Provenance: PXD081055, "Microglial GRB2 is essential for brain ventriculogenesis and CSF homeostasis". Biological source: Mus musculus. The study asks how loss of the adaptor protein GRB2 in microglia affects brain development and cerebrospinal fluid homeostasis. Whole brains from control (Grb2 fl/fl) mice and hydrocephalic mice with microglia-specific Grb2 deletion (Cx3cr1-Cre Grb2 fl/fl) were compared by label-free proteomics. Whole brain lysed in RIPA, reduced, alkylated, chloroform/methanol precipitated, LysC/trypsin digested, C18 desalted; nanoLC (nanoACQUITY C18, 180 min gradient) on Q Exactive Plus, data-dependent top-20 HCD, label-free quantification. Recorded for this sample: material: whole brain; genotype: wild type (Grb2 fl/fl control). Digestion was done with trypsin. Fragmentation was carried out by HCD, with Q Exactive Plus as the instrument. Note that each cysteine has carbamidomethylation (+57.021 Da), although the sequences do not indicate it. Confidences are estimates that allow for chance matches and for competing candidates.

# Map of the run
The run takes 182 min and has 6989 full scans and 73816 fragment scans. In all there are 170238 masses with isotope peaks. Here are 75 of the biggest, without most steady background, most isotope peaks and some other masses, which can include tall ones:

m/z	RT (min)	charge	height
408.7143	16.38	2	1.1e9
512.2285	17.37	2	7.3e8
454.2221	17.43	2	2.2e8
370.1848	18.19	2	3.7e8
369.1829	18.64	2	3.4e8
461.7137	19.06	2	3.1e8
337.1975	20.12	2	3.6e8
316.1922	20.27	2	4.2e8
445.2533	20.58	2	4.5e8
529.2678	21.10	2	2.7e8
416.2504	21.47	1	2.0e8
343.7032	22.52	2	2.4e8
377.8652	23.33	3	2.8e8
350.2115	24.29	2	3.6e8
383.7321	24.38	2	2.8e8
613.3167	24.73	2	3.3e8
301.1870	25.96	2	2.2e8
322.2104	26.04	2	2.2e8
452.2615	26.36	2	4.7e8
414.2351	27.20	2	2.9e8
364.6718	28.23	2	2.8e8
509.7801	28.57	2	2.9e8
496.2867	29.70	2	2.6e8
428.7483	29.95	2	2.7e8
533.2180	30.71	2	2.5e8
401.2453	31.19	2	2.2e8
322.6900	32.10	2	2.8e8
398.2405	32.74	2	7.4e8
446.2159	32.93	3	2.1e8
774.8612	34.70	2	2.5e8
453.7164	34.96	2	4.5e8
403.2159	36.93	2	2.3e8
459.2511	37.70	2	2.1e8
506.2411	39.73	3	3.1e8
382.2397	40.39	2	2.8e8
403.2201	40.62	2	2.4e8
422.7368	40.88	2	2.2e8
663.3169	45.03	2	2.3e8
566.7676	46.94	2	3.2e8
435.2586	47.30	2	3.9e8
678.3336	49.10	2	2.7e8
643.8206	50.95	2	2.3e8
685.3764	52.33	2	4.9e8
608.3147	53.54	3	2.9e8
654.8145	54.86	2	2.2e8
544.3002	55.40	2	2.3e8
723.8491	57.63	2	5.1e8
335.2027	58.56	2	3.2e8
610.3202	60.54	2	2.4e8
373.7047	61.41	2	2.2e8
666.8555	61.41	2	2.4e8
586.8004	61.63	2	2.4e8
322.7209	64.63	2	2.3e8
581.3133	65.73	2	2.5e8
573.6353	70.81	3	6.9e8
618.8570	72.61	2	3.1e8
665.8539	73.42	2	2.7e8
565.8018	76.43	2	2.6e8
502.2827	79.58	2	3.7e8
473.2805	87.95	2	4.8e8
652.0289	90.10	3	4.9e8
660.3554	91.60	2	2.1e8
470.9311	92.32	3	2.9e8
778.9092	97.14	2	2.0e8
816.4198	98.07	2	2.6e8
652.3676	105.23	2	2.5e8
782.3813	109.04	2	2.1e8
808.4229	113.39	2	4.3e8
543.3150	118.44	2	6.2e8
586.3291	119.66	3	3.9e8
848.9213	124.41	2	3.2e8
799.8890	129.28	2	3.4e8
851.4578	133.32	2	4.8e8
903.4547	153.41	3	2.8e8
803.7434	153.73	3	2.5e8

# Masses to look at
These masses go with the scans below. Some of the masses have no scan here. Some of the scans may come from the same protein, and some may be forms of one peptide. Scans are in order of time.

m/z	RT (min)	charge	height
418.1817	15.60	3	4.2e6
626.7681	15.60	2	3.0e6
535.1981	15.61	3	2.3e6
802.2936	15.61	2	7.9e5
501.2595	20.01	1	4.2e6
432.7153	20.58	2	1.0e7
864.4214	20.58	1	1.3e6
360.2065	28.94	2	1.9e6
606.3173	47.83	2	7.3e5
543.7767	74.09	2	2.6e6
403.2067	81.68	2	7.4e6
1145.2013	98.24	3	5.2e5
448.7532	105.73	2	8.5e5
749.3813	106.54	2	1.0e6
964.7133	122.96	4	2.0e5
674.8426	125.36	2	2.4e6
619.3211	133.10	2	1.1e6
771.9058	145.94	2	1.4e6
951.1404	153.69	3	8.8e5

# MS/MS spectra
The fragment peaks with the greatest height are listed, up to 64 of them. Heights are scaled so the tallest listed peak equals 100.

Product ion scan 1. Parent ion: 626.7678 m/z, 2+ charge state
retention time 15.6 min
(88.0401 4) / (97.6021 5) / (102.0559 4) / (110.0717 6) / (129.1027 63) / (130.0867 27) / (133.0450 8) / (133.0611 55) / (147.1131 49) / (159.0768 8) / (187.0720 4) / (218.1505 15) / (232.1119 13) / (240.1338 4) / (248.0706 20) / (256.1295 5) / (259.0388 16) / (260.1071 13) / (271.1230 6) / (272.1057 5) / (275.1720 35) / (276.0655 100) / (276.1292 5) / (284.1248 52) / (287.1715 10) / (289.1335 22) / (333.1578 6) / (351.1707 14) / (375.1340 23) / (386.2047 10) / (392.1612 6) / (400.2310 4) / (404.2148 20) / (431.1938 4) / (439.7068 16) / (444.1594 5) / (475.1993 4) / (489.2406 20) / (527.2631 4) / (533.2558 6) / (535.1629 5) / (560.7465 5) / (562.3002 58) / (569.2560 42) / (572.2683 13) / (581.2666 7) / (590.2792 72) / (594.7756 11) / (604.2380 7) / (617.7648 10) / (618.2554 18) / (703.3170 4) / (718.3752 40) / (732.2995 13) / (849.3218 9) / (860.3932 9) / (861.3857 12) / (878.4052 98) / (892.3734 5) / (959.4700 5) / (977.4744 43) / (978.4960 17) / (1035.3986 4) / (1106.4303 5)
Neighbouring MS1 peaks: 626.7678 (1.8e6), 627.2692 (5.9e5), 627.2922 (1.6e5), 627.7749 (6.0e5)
Annotated peaks: y1+ 147.11, y2+ 218.15, y3+ 275.17, y4+ 404.21, y5+ 533.26, y6+ 590.28, y7+ 718.38, y8+ 878.41, y8++ 439.71, y9+ 977.47, y9++ 489.24, y10++ 569.26, b2+ 276.07, b3+ 375.13, b4+ 535.16, b7+ 849.32, b9+ 1035.40, b10+ 1106.43, y1-H2O+ 129.10, y1-NH3+ 130.09, y4-H2O+ 386.20, y6-H2O+ 572.27, y8-H2O+ 860.39, y8-NH3+ 861.39, y8-NH3++ 431.19, y9-H2O+ 959.47, y10-NH3++ 560.75, a1+ 88.04, a2+ 248.07, precursor-H2O++ 617.76, precursor-NH3++ 618.26, int. GE-CO 159.08, int. GE 187.07, int. CV-CO 232.11, int. CV 260.11, int. CK 289.13, int. CKGE 475.20, immonium E 102.06, immonium C(cam) 133.05
Putative peptide: DCVCKGEEGAK
Est. probability: 0.99
From: Metallothionein-3 (Mt3, P28184)

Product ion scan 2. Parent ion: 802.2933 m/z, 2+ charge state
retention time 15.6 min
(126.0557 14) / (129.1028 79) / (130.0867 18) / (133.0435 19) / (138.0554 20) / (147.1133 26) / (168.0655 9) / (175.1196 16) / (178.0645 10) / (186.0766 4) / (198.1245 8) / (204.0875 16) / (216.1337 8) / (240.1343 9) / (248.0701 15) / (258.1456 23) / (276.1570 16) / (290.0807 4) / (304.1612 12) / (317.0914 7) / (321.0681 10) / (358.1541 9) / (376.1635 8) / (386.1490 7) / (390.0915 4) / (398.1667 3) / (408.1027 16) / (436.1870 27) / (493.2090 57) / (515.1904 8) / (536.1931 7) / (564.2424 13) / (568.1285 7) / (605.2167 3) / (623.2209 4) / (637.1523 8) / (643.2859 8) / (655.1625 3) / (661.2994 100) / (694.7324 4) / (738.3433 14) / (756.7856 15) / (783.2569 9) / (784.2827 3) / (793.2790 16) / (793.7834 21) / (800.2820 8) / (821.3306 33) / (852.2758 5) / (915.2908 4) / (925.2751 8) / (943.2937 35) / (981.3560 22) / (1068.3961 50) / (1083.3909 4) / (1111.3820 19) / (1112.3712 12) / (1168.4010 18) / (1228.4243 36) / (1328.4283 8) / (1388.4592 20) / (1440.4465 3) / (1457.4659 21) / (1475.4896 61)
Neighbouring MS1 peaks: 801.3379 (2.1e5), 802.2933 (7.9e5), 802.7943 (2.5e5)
Annotated peaks: y1+ 147.11, y2+ 276.16, y3+ 436.19, y4+ 493.21, y5+ 564.24, y6+ 661.30, y7+ 821.33, y8+ 981.36, y9+ 1068.40, y10+ 1228.42, y11+ 1388.46, y11++ 694.73, y12+ 1475.49, b2+ 216.13, b3+ 376.16, b4+ 536.19, b5+ 623.22, b6+ 783.26, b7+ 943.29, b9+ 1111.38, b10+ 1168.40, b11+ 1328.43, b12+ 1457.47, y1-H2O+ 129.10, y1-NH3+ 130.09, y2-H2O+ 258.15, y6-H2O+ 643.29, b2-H2O+ 198.12, b3-H2O+ 358.15, b5-H2O+ 605.22, b7-H2O+ 925.28, b12-NH3+ 1440.45, a7+ 915.29, a9+ 1083.39, precursor-H2O++ 793.28, precursor-NH3++ 793.78, int. SC 248.07, int. CE 290.08, int. CC 321.07, int. CPAG 386.15, int. SCC-H2O 390.09, int. SCC 408.10, int. PAGCE 515.19, int. CCSC 568.13, immonium C(cam) 133.04
Putative peptide: KSCCSCCPAGCEK
Est. probability: 0.99
From: Metallothionein-3 (Mt3, P28184)

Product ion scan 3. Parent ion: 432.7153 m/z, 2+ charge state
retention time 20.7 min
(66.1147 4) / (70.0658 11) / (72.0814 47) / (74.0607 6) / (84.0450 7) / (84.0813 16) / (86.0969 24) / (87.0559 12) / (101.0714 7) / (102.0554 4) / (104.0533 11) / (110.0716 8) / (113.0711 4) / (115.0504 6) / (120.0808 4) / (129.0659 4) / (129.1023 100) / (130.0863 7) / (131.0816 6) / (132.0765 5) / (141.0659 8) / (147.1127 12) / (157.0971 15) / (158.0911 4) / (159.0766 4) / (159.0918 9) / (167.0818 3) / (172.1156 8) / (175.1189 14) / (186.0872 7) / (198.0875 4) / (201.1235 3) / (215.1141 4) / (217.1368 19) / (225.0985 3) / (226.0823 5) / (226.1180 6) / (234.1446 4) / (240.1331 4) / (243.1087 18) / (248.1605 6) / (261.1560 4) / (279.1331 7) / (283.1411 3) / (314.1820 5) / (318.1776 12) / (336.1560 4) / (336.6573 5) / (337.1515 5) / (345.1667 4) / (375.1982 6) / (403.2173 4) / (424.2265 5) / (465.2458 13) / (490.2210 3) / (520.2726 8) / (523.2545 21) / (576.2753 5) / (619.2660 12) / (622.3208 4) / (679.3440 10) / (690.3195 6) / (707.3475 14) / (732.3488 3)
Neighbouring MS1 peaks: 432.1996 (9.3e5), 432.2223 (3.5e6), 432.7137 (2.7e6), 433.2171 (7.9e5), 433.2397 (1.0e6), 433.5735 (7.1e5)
Annotated peaks: y1+ 147.11, y2+ 248.16, y5+ 523.25, y6+ 622.32, y7+ 679.34, b2+ 115.05, b3+ 186.09, b4+ 243.11, y1-H2O+ 129.10, y1-NH3+ 130.09, b4-H2O+ 225.10, a2+ 87.06, a3+ 158.09, a4+ 215.11, immonium V 72.08, immonium T 74.06, immonium K-NH3 84.08, immonium M 104.05
Putative peptide: GGAGVGSMTK
Est. probability: 0.99
From: Small ribosomal subunit protein eS19 (Rps19, Q9CZX8)

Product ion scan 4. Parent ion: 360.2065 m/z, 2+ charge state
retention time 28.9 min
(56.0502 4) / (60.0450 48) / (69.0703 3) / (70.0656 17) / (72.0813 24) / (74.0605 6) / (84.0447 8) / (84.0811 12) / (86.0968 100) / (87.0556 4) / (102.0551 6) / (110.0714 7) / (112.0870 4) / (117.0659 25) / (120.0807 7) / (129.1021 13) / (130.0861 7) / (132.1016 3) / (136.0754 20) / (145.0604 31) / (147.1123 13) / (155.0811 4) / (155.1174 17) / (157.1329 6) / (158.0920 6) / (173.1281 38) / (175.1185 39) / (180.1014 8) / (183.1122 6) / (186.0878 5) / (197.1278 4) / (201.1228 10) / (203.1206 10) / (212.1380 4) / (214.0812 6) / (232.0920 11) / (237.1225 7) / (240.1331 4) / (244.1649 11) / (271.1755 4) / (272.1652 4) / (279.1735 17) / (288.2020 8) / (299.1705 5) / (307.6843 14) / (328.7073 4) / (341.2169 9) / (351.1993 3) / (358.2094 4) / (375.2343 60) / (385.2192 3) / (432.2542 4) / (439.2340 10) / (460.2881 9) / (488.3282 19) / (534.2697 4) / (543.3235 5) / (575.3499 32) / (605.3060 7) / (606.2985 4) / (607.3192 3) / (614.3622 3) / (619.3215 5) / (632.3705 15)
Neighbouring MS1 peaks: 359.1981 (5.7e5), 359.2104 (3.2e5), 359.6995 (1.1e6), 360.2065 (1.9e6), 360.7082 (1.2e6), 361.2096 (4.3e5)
Annotated peaks: y1+ 175.12, y2+ 288.20, y3+ 375.23, y5+ 575.35, y6+ 632.37, b2+ 145.06, b3+ 232.09, y1-NH3+ 158.09, y2-NH3+ 271.18, y3-NH3+ 358.21, y5-H2O++ 279.17, y6-H2O+ 614.36, y6-H2O++ 307.68, b3-H2O+ 214.08, a1+ 60.05, a2+ 117.07, precursor-H2O++ 351.20, int. SL-CO 173.13, int. SL-H2O 183.11, int. SL 201.12, immonium L/I 86.10, immonium R-NH3 112.09
Putative peptide: SGSLSIR
Est. probability: 0.98
From: RasGAP-activating-like protein 1 (Rasal1, Q9Z268)

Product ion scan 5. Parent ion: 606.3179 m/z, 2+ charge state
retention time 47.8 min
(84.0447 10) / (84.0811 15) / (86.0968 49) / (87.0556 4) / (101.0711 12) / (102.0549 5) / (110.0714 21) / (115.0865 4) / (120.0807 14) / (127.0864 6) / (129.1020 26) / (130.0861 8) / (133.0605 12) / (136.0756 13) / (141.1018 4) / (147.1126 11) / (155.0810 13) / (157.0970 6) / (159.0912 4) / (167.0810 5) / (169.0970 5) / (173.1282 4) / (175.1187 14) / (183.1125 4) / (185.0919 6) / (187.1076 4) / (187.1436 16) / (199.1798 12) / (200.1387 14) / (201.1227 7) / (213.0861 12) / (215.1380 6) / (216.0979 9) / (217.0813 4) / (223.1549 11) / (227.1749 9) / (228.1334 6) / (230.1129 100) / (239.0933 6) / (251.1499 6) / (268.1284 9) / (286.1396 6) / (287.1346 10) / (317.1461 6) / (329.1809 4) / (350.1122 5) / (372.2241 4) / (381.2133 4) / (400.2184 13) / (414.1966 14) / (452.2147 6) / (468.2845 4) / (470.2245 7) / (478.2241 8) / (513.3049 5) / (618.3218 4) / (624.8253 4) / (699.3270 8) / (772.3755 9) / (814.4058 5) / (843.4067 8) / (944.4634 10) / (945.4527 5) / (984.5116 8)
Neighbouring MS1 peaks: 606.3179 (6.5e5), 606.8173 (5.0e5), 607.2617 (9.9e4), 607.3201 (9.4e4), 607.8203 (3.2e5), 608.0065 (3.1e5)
Annotated peaks: y1+ 175.12, y4+ 468.28, y7+ 772.38, y8+ 843.41, y9+ 944.46, b2+ 155.08, a2+ 127.09, immonium L/I 86.10
Putative peptide: GPLTACSGPPVR
Est. probability: 0.80
Other possibilities: none of these (confidence 0.20)
From: Transmembrane protein 198 (Tmem198, Q8BG75), if the peptide is right

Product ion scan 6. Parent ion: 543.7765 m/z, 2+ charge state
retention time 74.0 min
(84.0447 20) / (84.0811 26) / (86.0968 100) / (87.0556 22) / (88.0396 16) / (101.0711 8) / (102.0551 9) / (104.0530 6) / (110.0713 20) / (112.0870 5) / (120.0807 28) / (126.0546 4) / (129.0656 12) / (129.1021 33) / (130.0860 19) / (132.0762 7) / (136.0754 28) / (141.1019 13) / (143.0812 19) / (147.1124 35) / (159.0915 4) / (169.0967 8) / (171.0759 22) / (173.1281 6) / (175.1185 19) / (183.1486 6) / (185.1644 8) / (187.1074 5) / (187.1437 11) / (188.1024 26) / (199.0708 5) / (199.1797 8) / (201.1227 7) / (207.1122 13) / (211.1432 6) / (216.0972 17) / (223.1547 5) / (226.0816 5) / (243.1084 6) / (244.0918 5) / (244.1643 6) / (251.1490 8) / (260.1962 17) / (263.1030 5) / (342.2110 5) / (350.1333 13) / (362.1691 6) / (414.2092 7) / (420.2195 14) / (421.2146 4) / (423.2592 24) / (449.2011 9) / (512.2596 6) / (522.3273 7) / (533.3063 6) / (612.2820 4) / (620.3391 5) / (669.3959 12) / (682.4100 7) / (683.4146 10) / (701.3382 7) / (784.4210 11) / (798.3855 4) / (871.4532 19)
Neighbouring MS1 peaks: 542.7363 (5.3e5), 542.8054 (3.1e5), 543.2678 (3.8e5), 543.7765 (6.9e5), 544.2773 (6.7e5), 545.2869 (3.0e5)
Annotated peaks: y1+ 147.11, y2+ 260.20, y3+ 423.26, y4+ 522.33, y5+ 669.40, y6+ 784.42, y7+ 871.45, b2+ 216.10, y1-H2O+ 129.10, y1-NH3+ 130.09, b2-NH3+ 199.07, a1+ 87.06, a2+ 188.10, int. DF 263.10, int. SDF 350.13, int. DFV 362.17, int. SDFV 449.20, immonium K-NH3 84.08, immonium L/I 86.10, immonium D 88.04, immonium F 120.08, immonium Y 136.08
Putative peptide: NTSDFVYLK
Est. probability: 0.99
From: Disks large homolog 1 (Dlg1, Q811D0)

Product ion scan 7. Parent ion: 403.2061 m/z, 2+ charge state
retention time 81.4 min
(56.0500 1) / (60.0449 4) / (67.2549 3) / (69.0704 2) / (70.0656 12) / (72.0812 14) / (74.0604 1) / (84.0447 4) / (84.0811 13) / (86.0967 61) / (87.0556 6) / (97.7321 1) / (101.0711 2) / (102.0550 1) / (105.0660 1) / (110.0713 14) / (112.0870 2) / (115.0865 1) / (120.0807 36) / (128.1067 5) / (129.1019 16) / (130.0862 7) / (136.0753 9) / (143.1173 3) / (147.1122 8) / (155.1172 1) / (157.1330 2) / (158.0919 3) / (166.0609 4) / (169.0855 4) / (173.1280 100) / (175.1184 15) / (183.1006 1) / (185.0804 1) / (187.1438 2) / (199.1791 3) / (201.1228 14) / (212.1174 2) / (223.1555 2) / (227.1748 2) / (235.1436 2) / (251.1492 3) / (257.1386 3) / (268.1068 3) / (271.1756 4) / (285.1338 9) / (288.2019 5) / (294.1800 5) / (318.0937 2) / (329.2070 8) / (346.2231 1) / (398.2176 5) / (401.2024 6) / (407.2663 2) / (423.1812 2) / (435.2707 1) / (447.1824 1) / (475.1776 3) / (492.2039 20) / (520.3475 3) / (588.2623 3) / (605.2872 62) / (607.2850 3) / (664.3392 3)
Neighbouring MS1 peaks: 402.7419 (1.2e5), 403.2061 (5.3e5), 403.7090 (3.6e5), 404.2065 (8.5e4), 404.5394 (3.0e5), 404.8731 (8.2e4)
Annotated peaks: none made
Putative peptide: no peptide assigned

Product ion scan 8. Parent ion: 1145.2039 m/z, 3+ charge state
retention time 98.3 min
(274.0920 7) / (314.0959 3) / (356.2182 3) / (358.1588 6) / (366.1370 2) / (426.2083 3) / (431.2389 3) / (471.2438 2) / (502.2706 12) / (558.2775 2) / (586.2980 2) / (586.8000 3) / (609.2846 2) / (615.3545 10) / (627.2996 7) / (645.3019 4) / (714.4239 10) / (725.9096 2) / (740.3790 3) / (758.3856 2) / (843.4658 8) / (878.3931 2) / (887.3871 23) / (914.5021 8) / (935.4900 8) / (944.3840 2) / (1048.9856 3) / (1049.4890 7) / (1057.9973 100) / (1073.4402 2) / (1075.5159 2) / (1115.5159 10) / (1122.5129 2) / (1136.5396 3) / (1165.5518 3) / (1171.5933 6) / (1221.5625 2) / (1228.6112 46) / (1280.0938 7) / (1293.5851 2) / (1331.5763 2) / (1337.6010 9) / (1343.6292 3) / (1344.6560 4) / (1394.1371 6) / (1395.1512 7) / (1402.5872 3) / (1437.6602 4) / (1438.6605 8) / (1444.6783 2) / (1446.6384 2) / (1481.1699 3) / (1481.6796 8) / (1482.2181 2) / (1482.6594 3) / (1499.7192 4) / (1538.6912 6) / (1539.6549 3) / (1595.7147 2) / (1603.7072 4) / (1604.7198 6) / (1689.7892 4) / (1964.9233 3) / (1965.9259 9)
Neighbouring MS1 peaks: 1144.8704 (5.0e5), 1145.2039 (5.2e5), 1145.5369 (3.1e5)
Annotated peaks: y3+ 431.24, y4+ 502.27, y5+ 615.35, y6+ 714.42, y7+ 843.47, y8+ 914.50, y10+ 1171.59, y10++ 586.30, y11+ 1228.61, y12+ 1343.63, y13+ 1444.68, y16+ 1689.79, y20++ 1058.00, y21++ 1115.52, y24++ 1280.09, y25++ 1337.60, y26++ 1394.14, y27++ 1437.66, y28++ 1481.17, y29++ 1538.69, b3+ 356.22, b4+ 471.24, b5+ 558.28, b6+ 645.30, b7+ 758.39, y20-H2O++ 1048.99, y20-NH3++ 1049.49, b6-H2O+ 627.30, b7-H2O+ 740.38, int. LED 358.16, int. DPGR 426.21, y10++ 13C 586.80, y28++ 13C 1481.68
Putative peptide: LLEDSSLDTEVDPGRDSSATDGPCAEVLAQQR selected as M+2
Est. probability: 0.99
From: RasGAP-activating-like protein 1 (Rasal1, Q9Z268)

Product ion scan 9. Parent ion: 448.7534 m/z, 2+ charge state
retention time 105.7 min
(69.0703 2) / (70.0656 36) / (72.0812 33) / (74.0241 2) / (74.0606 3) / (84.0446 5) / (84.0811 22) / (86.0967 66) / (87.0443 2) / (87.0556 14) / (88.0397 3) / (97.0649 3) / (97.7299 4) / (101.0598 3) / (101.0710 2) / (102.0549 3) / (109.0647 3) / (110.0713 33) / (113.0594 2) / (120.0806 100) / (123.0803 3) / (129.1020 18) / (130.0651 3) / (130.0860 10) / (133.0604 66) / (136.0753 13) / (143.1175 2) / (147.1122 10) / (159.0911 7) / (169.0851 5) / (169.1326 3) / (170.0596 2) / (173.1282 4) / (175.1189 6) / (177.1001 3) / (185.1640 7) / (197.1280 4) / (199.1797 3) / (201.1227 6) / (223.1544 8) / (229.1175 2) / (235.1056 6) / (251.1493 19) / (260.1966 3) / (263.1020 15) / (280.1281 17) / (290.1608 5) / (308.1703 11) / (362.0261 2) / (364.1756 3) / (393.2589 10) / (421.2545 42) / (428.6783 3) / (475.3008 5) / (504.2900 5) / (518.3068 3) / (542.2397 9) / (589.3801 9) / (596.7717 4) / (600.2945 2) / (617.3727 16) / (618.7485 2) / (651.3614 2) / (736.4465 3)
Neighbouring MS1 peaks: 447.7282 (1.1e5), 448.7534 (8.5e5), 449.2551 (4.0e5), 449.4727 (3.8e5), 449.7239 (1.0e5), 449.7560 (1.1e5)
Annotated peaks: y1+ 133.06, y2+ 280.13, b2+ 251.15, b3+ 308.17, b4+ 421.25, b5+ 518.31, b6+ 617.37, y2-NH3+ 263.10, b3-H2O+ 290.16, a2+ 223.15, a4+ 393.26, a6+ 589.38, int. PV-CO 169.13, int. PV 197.13, immonium P 70.07, immonium V 72.08, immonium L/I 86.10, immonium N 87.06, immonium H 110.07, immonium F 120.08
Putative peptide: HLGLPVFN
Est. probability: 0.98
From: Succinate--CoA ligase [ADP/GDP-forming] subunit alpha, mitochondrial (Suclg1, Q9WUM5)

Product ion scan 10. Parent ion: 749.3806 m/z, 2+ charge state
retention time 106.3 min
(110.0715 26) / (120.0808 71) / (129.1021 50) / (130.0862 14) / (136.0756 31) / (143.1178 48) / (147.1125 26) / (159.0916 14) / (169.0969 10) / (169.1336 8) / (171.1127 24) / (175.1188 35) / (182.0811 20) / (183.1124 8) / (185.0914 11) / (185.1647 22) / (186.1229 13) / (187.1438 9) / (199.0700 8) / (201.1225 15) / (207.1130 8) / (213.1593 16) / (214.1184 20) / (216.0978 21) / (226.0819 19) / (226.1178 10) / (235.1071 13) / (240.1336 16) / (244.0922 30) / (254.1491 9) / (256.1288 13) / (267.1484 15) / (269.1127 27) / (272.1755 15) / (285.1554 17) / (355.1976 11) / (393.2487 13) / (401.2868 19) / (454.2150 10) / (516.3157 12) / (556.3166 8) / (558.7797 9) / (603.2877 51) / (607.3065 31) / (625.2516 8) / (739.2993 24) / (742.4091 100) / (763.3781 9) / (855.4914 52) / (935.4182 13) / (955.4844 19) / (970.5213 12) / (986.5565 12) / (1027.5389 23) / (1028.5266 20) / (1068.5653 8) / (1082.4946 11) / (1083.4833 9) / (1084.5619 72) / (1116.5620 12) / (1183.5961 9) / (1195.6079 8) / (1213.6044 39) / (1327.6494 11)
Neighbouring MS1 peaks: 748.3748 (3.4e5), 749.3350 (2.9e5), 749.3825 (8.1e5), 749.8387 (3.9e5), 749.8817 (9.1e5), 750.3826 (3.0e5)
Annotated peaks: y1+ 175.12, y3+ 401.29, y4+ 516.32, y6+ 742.41, y7+ 855.49, y8+ 970.52, y9+ 1027.54, y10+ 1084.56, y11+ 1213.60, y11++ 607.31, y12+ 1327.65, b2+ 171.11, b3+ 285.16, b3-H2O+ 267.15, b7-H2O+ 625.25, a2+ 143.12, int. EGG-H2O 226.08, int. EGG 244.09
Putative peptide: GINEGGDLPEDLLR
Est. probability: 0.99
From: Cytohesin-2 (Cyth2, P63034)

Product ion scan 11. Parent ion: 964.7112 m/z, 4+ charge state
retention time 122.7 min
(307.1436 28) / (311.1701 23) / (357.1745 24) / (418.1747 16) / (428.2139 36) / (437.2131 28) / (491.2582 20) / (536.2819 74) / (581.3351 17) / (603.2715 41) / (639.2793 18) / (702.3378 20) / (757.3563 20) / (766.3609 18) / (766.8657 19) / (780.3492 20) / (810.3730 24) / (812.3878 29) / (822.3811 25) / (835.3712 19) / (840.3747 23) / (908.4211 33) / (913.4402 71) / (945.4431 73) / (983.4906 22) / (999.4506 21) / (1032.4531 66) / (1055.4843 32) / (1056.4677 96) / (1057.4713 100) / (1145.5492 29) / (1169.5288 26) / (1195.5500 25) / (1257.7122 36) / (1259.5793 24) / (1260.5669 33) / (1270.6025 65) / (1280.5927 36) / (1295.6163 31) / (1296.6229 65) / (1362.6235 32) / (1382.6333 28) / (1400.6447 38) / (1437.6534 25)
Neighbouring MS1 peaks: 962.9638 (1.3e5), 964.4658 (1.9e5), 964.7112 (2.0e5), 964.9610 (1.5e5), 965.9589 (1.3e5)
Annotated peaks: y2+ 307.14, y6+ 812.39, y7+ 913.44, y11+ 1295.62, b4+ 437.21, b5+ 536.28, b7+ 780.35, b9+ 908.42, b10+ 1055.48, b12+ 1296.62, b17++ 945.44, b24++ 1280.59, y3-NH3+ 418.17, b14-NH3++ 757.36
Putative peptide: AVEHVDEGAFQLPHVMQ(+0.98)VVTQDGAGTSHTTYLQCK selected as M+1
Est. probability: 0.55
Other possibilities: AVEHVDEGAFQ(+0.98)LPHVMQVVTQDGAGTSHTTYLQCK selected as M+1 (confidence 0.20); AVEHVDEGAFQLPHVMQVVTQDGAGTSHTTYLQCK selected as M+2 (confidence 0.15); none of these (confidence 0.10)
The 1 Da shift has two readings: isotope or deamidation.
From: RasGAP-activating-like protein 1 (Rasal1, Q9Z268)

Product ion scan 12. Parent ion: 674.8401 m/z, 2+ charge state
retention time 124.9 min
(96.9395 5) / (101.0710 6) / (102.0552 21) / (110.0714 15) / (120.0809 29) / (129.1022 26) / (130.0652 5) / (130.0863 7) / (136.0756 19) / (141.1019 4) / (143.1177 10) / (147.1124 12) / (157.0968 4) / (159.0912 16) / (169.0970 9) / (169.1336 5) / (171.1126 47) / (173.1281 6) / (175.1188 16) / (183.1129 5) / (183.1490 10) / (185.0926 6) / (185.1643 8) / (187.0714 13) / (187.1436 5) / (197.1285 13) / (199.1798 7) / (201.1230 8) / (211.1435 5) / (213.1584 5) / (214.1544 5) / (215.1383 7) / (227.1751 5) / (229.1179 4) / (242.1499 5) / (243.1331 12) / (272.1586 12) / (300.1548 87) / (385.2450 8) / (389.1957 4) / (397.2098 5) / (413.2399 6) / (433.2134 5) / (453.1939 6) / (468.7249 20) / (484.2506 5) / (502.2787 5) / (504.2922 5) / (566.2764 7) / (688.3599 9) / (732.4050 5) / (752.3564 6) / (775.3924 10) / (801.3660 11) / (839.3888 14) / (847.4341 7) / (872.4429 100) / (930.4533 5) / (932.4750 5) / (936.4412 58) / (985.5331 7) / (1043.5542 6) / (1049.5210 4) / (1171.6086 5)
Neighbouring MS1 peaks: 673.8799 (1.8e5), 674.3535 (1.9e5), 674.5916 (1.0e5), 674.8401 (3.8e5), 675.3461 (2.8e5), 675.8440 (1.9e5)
Annotated peaks: y1+ 175.12, y3+ 453.19, y4+ 566.28, y5+ 752.36, y6+ 839.39, y7+ 936.44, y7++ 468.72, y8+ 1049.52, b2+ 171.11, b3+ 300.15, b4+ 413.24, y3-CH4SO+ 389.20, y4-CH4SO+ 502.28, y5-CH4SO+ 688.36, y6-CH4SO+ 775.39, y7-CH4SO+ 872.44, y8-CH4SO+ 985.53, a2+ 143.12, a3+ 272.16, a4+ 385.25, int. GELP 397.21, immonium E 102.06, immonium W 159.09
Putative peptide: LGELPSWIMM(+15.99)R
Est. probability: 0.50
Other possibilities: LGELPSWIM(+15.99)MR (confidence 0.45)
Positional isomers that this scan does not fully resolve.
From: ATP synthase F(0) complex subunit f, mitochondrial (Atp5mf, P56135)

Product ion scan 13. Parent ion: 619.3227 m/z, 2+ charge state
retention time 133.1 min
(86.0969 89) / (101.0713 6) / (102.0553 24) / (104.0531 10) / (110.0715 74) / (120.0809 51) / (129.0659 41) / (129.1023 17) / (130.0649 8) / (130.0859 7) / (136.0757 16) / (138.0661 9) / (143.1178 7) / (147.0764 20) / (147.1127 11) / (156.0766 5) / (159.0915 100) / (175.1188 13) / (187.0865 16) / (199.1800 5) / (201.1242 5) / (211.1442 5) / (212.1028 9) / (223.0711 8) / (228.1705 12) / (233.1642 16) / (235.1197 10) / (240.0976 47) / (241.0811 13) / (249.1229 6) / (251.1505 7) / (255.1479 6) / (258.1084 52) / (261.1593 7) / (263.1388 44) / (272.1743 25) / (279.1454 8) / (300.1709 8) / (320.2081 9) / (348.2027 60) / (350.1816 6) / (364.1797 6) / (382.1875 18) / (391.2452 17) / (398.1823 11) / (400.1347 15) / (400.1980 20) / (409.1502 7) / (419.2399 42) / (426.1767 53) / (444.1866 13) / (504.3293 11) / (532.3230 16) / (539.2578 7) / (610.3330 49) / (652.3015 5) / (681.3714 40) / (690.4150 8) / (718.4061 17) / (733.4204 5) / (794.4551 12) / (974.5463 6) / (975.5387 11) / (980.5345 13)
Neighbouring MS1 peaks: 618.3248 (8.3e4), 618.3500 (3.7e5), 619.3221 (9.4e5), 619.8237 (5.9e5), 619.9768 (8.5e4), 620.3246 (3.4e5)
Annotated peaks: y2+ 263.14, y3+ 400.20, y5+ 610.33, y6+ 681.37, y7+ 794.46, y8+ 980.53, b2+ 258.11, b3+ 444.19, y3-H2O+ 382.19, b2-H2O+ 240.10, b2-NH3+ 241.08, b3-H2O+ 426.18, b4-H2O+ 539.26, a1+ 102.06, int. PL 211.14, int. HP 235.12, int. LH 251.15, int. WL-CO 272.17, int. WL 300.17, int. PLH 348.20, int. APLH 419.24, immonium L/I 86.10, immonium Q 101.07, immonium H 110.07, immonium F 120.08, immonium W 159.09
Putative peptide: EQWLAPLHPF
Est. probability: 0.99
From: RasGAP-activating-like protein 1 (Rasal1, Q9Z268)

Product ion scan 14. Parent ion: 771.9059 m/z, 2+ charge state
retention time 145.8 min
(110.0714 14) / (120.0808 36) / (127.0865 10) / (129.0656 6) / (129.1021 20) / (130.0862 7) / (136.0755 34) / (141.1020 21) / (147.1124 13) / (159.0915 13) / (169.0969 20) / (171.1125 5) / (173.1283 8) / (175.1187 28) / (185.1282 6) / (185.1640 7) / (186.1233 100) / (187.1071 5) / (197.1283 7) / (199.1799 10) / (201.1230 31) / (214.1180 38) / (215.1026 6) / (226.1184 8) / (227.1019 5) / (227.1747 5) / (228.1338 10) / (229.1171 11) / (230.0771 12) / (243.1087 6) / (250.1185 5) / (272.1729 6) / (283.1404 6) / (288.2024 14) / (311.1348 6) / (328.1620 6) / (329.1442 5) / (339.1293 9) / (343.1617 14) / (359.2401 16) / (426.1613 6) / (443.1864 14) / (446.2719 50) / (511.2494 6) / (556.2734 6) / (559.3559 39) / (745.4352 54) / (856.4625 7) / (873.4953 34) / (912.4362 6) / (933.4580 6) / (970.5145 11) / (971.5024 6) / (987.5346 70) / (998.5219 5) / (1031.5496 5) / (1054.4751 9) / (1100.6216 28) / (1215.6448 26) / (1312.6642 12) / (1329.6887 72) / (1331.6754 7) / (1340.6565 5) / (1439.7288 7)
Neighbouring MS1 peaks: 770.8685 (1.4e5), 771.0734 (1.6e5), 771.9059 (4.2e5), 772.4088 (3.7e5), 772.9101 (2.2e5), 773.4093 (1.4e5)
Annotated peaks: y1+ 175.12, y2+ 288.20, y3+ 359.24, y4+ 446.27, y5+ 559.36, y6+ 745.44, y7+ 873.50, y8+ 987.53, y9+ 1100.62, y10+ 1215.64, y11+ 1329.69, b2+ 214.12, b3+ 328.16, b4+ 443.19, b5+ 556.27, y7-NH3+ 856.46, y8-NH3+ 970.51, y11-NH3+ 1312.66, b3-NH3+ 311.13, b4-NH3+ 426.16, a2+ 186.12, int. LS-CO 173.13, int. AL 185.13, int. LS 201.12, int. LN 228.13, int. DL 229.12, int. ND 230.08, int. NQ 243.11, int. VND 329.14, int. NDL 343.16, immonium W 159.09
Putative peptide: NVNDLNQWLSALR
Est. probability: 0.99
From: RasGAP-activating-like protein 1 (Rasal1, Q9Z268)

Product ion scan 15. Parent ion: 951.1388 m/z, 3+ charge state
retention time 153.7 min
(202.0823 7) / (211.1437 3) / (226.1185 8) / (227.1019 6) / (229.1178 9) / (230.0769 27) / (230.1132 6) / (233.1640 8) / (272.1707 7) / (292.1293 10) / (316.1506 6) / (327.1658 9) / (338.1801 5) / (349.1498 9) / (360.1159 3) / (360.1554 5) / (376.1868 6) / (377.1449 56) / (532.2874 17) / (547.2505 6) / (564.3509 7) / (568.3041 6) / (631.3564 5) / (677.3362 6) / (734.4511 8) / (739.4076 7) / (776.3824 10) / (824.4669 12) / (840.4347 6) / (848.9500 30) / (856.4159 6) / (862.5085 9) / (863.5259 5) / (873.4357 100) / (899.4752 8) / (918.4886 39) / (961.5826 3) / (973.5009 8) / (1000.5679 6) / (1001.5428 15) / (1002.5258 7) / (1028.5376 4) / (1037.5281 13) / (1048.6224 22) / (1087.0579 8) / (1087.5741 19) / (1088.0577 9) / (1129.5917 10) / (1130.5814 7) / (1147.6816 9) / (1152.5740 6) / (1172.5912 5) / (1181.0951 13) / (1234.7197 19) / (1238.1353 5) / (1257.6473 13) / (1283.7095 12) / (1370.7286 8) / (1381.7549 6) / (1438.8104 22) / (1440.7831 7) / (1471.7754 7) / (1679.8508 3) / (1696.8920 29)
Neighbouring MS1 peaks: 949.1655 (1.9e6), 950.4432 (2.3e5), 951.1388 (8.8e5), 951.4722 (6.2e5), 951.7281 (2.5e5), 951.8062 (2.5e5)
Annotated peaks: y6+ 776.38, y7+ 873.44, y9+ 1129.59, y10+ 1257.65, y11+ 1370.73, y12+ 1471.78, y14+ 1696.89, y14++ 848.95, y15++ 899.48, y17++ 1037.53, y18++ 1087.06, y19++ 1152.57, y20++ 1181.10, b2+ 230.08, b3+ 377.14, b5+ 547.25, y7-NH3+ 856.42, y14-NH3+ 1679.85, y14-NH3++ 840.43, y20-NH3++ 1172.59, b3-NH3+ 360.12, a2+ 202.08, a3+ 349.15, int. PQ 226.12, int. VE 229.12, int. QT 230.11, int. TPQ 327.17, int. MVE 360.16, int. DFL 376.19, int. PQTLQ 568.30
Putative peptide: NDFLGMVEFTPQTLQQKPPNGWFR selected as M+1
Est. probability: 0.99
From: RasGAP-activating-like protein 1 (Rasal1, Q9Z268)

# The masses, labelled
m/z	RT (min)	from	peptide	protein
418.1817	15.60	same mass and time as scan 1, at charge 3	DCVCKGEEGAK	Mt3
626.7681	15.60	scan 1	DCVCKGEEGAK	Mt3
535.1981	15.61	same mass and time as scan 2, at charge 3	KSCCSCCPAGCEK	Mt3
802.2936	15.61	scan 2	KSCCSCCPAGCEK	Mt3
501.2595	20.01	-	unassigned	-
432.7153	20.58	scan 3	GGAGVGSMTK	Rps19
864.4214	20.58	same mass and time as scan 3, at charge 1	GGAGVGSMTK	Rps19
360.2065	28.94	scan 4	SGSLSIR	Rasal1
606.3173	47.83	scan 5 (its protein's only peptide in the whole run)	GPLTACSGPPVR (uncertain)	Tmem198, if the peptide is right (rests on one peptide)
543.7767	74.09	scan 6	NTSDFVYLK	Dlg1
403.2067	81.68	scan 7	unassigned	-
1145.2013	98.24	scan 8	LLEDSSLDTEVDPGRDSSATDGPCAEVLAQQR selected as M+2	Rasal1
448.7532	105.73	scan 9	HLGLPVFN	Suclg1
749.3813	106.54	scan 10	GINEGGDLPEDLLR	Cyth2
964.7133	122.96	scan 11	AVEHVDEGAFQLPHVMQ(+0.98)VVTQDGAGTSHTTYLQCK selected as M+1 (uncertain)	Rasal1
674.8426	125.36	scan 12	LGELPSWIMM(+15.99)R (site uncertain)	Atp5mf
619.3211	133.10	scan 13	EQWLAPLHPF	Rasal1
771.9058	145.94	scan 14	NVNDLNQWLSALR	Rasal1
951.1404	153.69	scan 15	NDFLGMVEFTPQTLQQKPPNGWFR selected as M+1	Rasal1

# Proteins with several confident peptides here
- Scans 1 and 2: 2 peptides of Metallothionein-3 (Mt3, P28184). These scans cover residues 32-44 and 48-58 of its 68 residues.
- Scans 4, 8, 11, 13, 14 and 15: 6 peptides of RasGAP-activating-like protein 1 (Rasal1, Q9Z268). These scans cover residues 4-10, 209-232, 520-529, 621-668 and 744-775 of its 799 residues.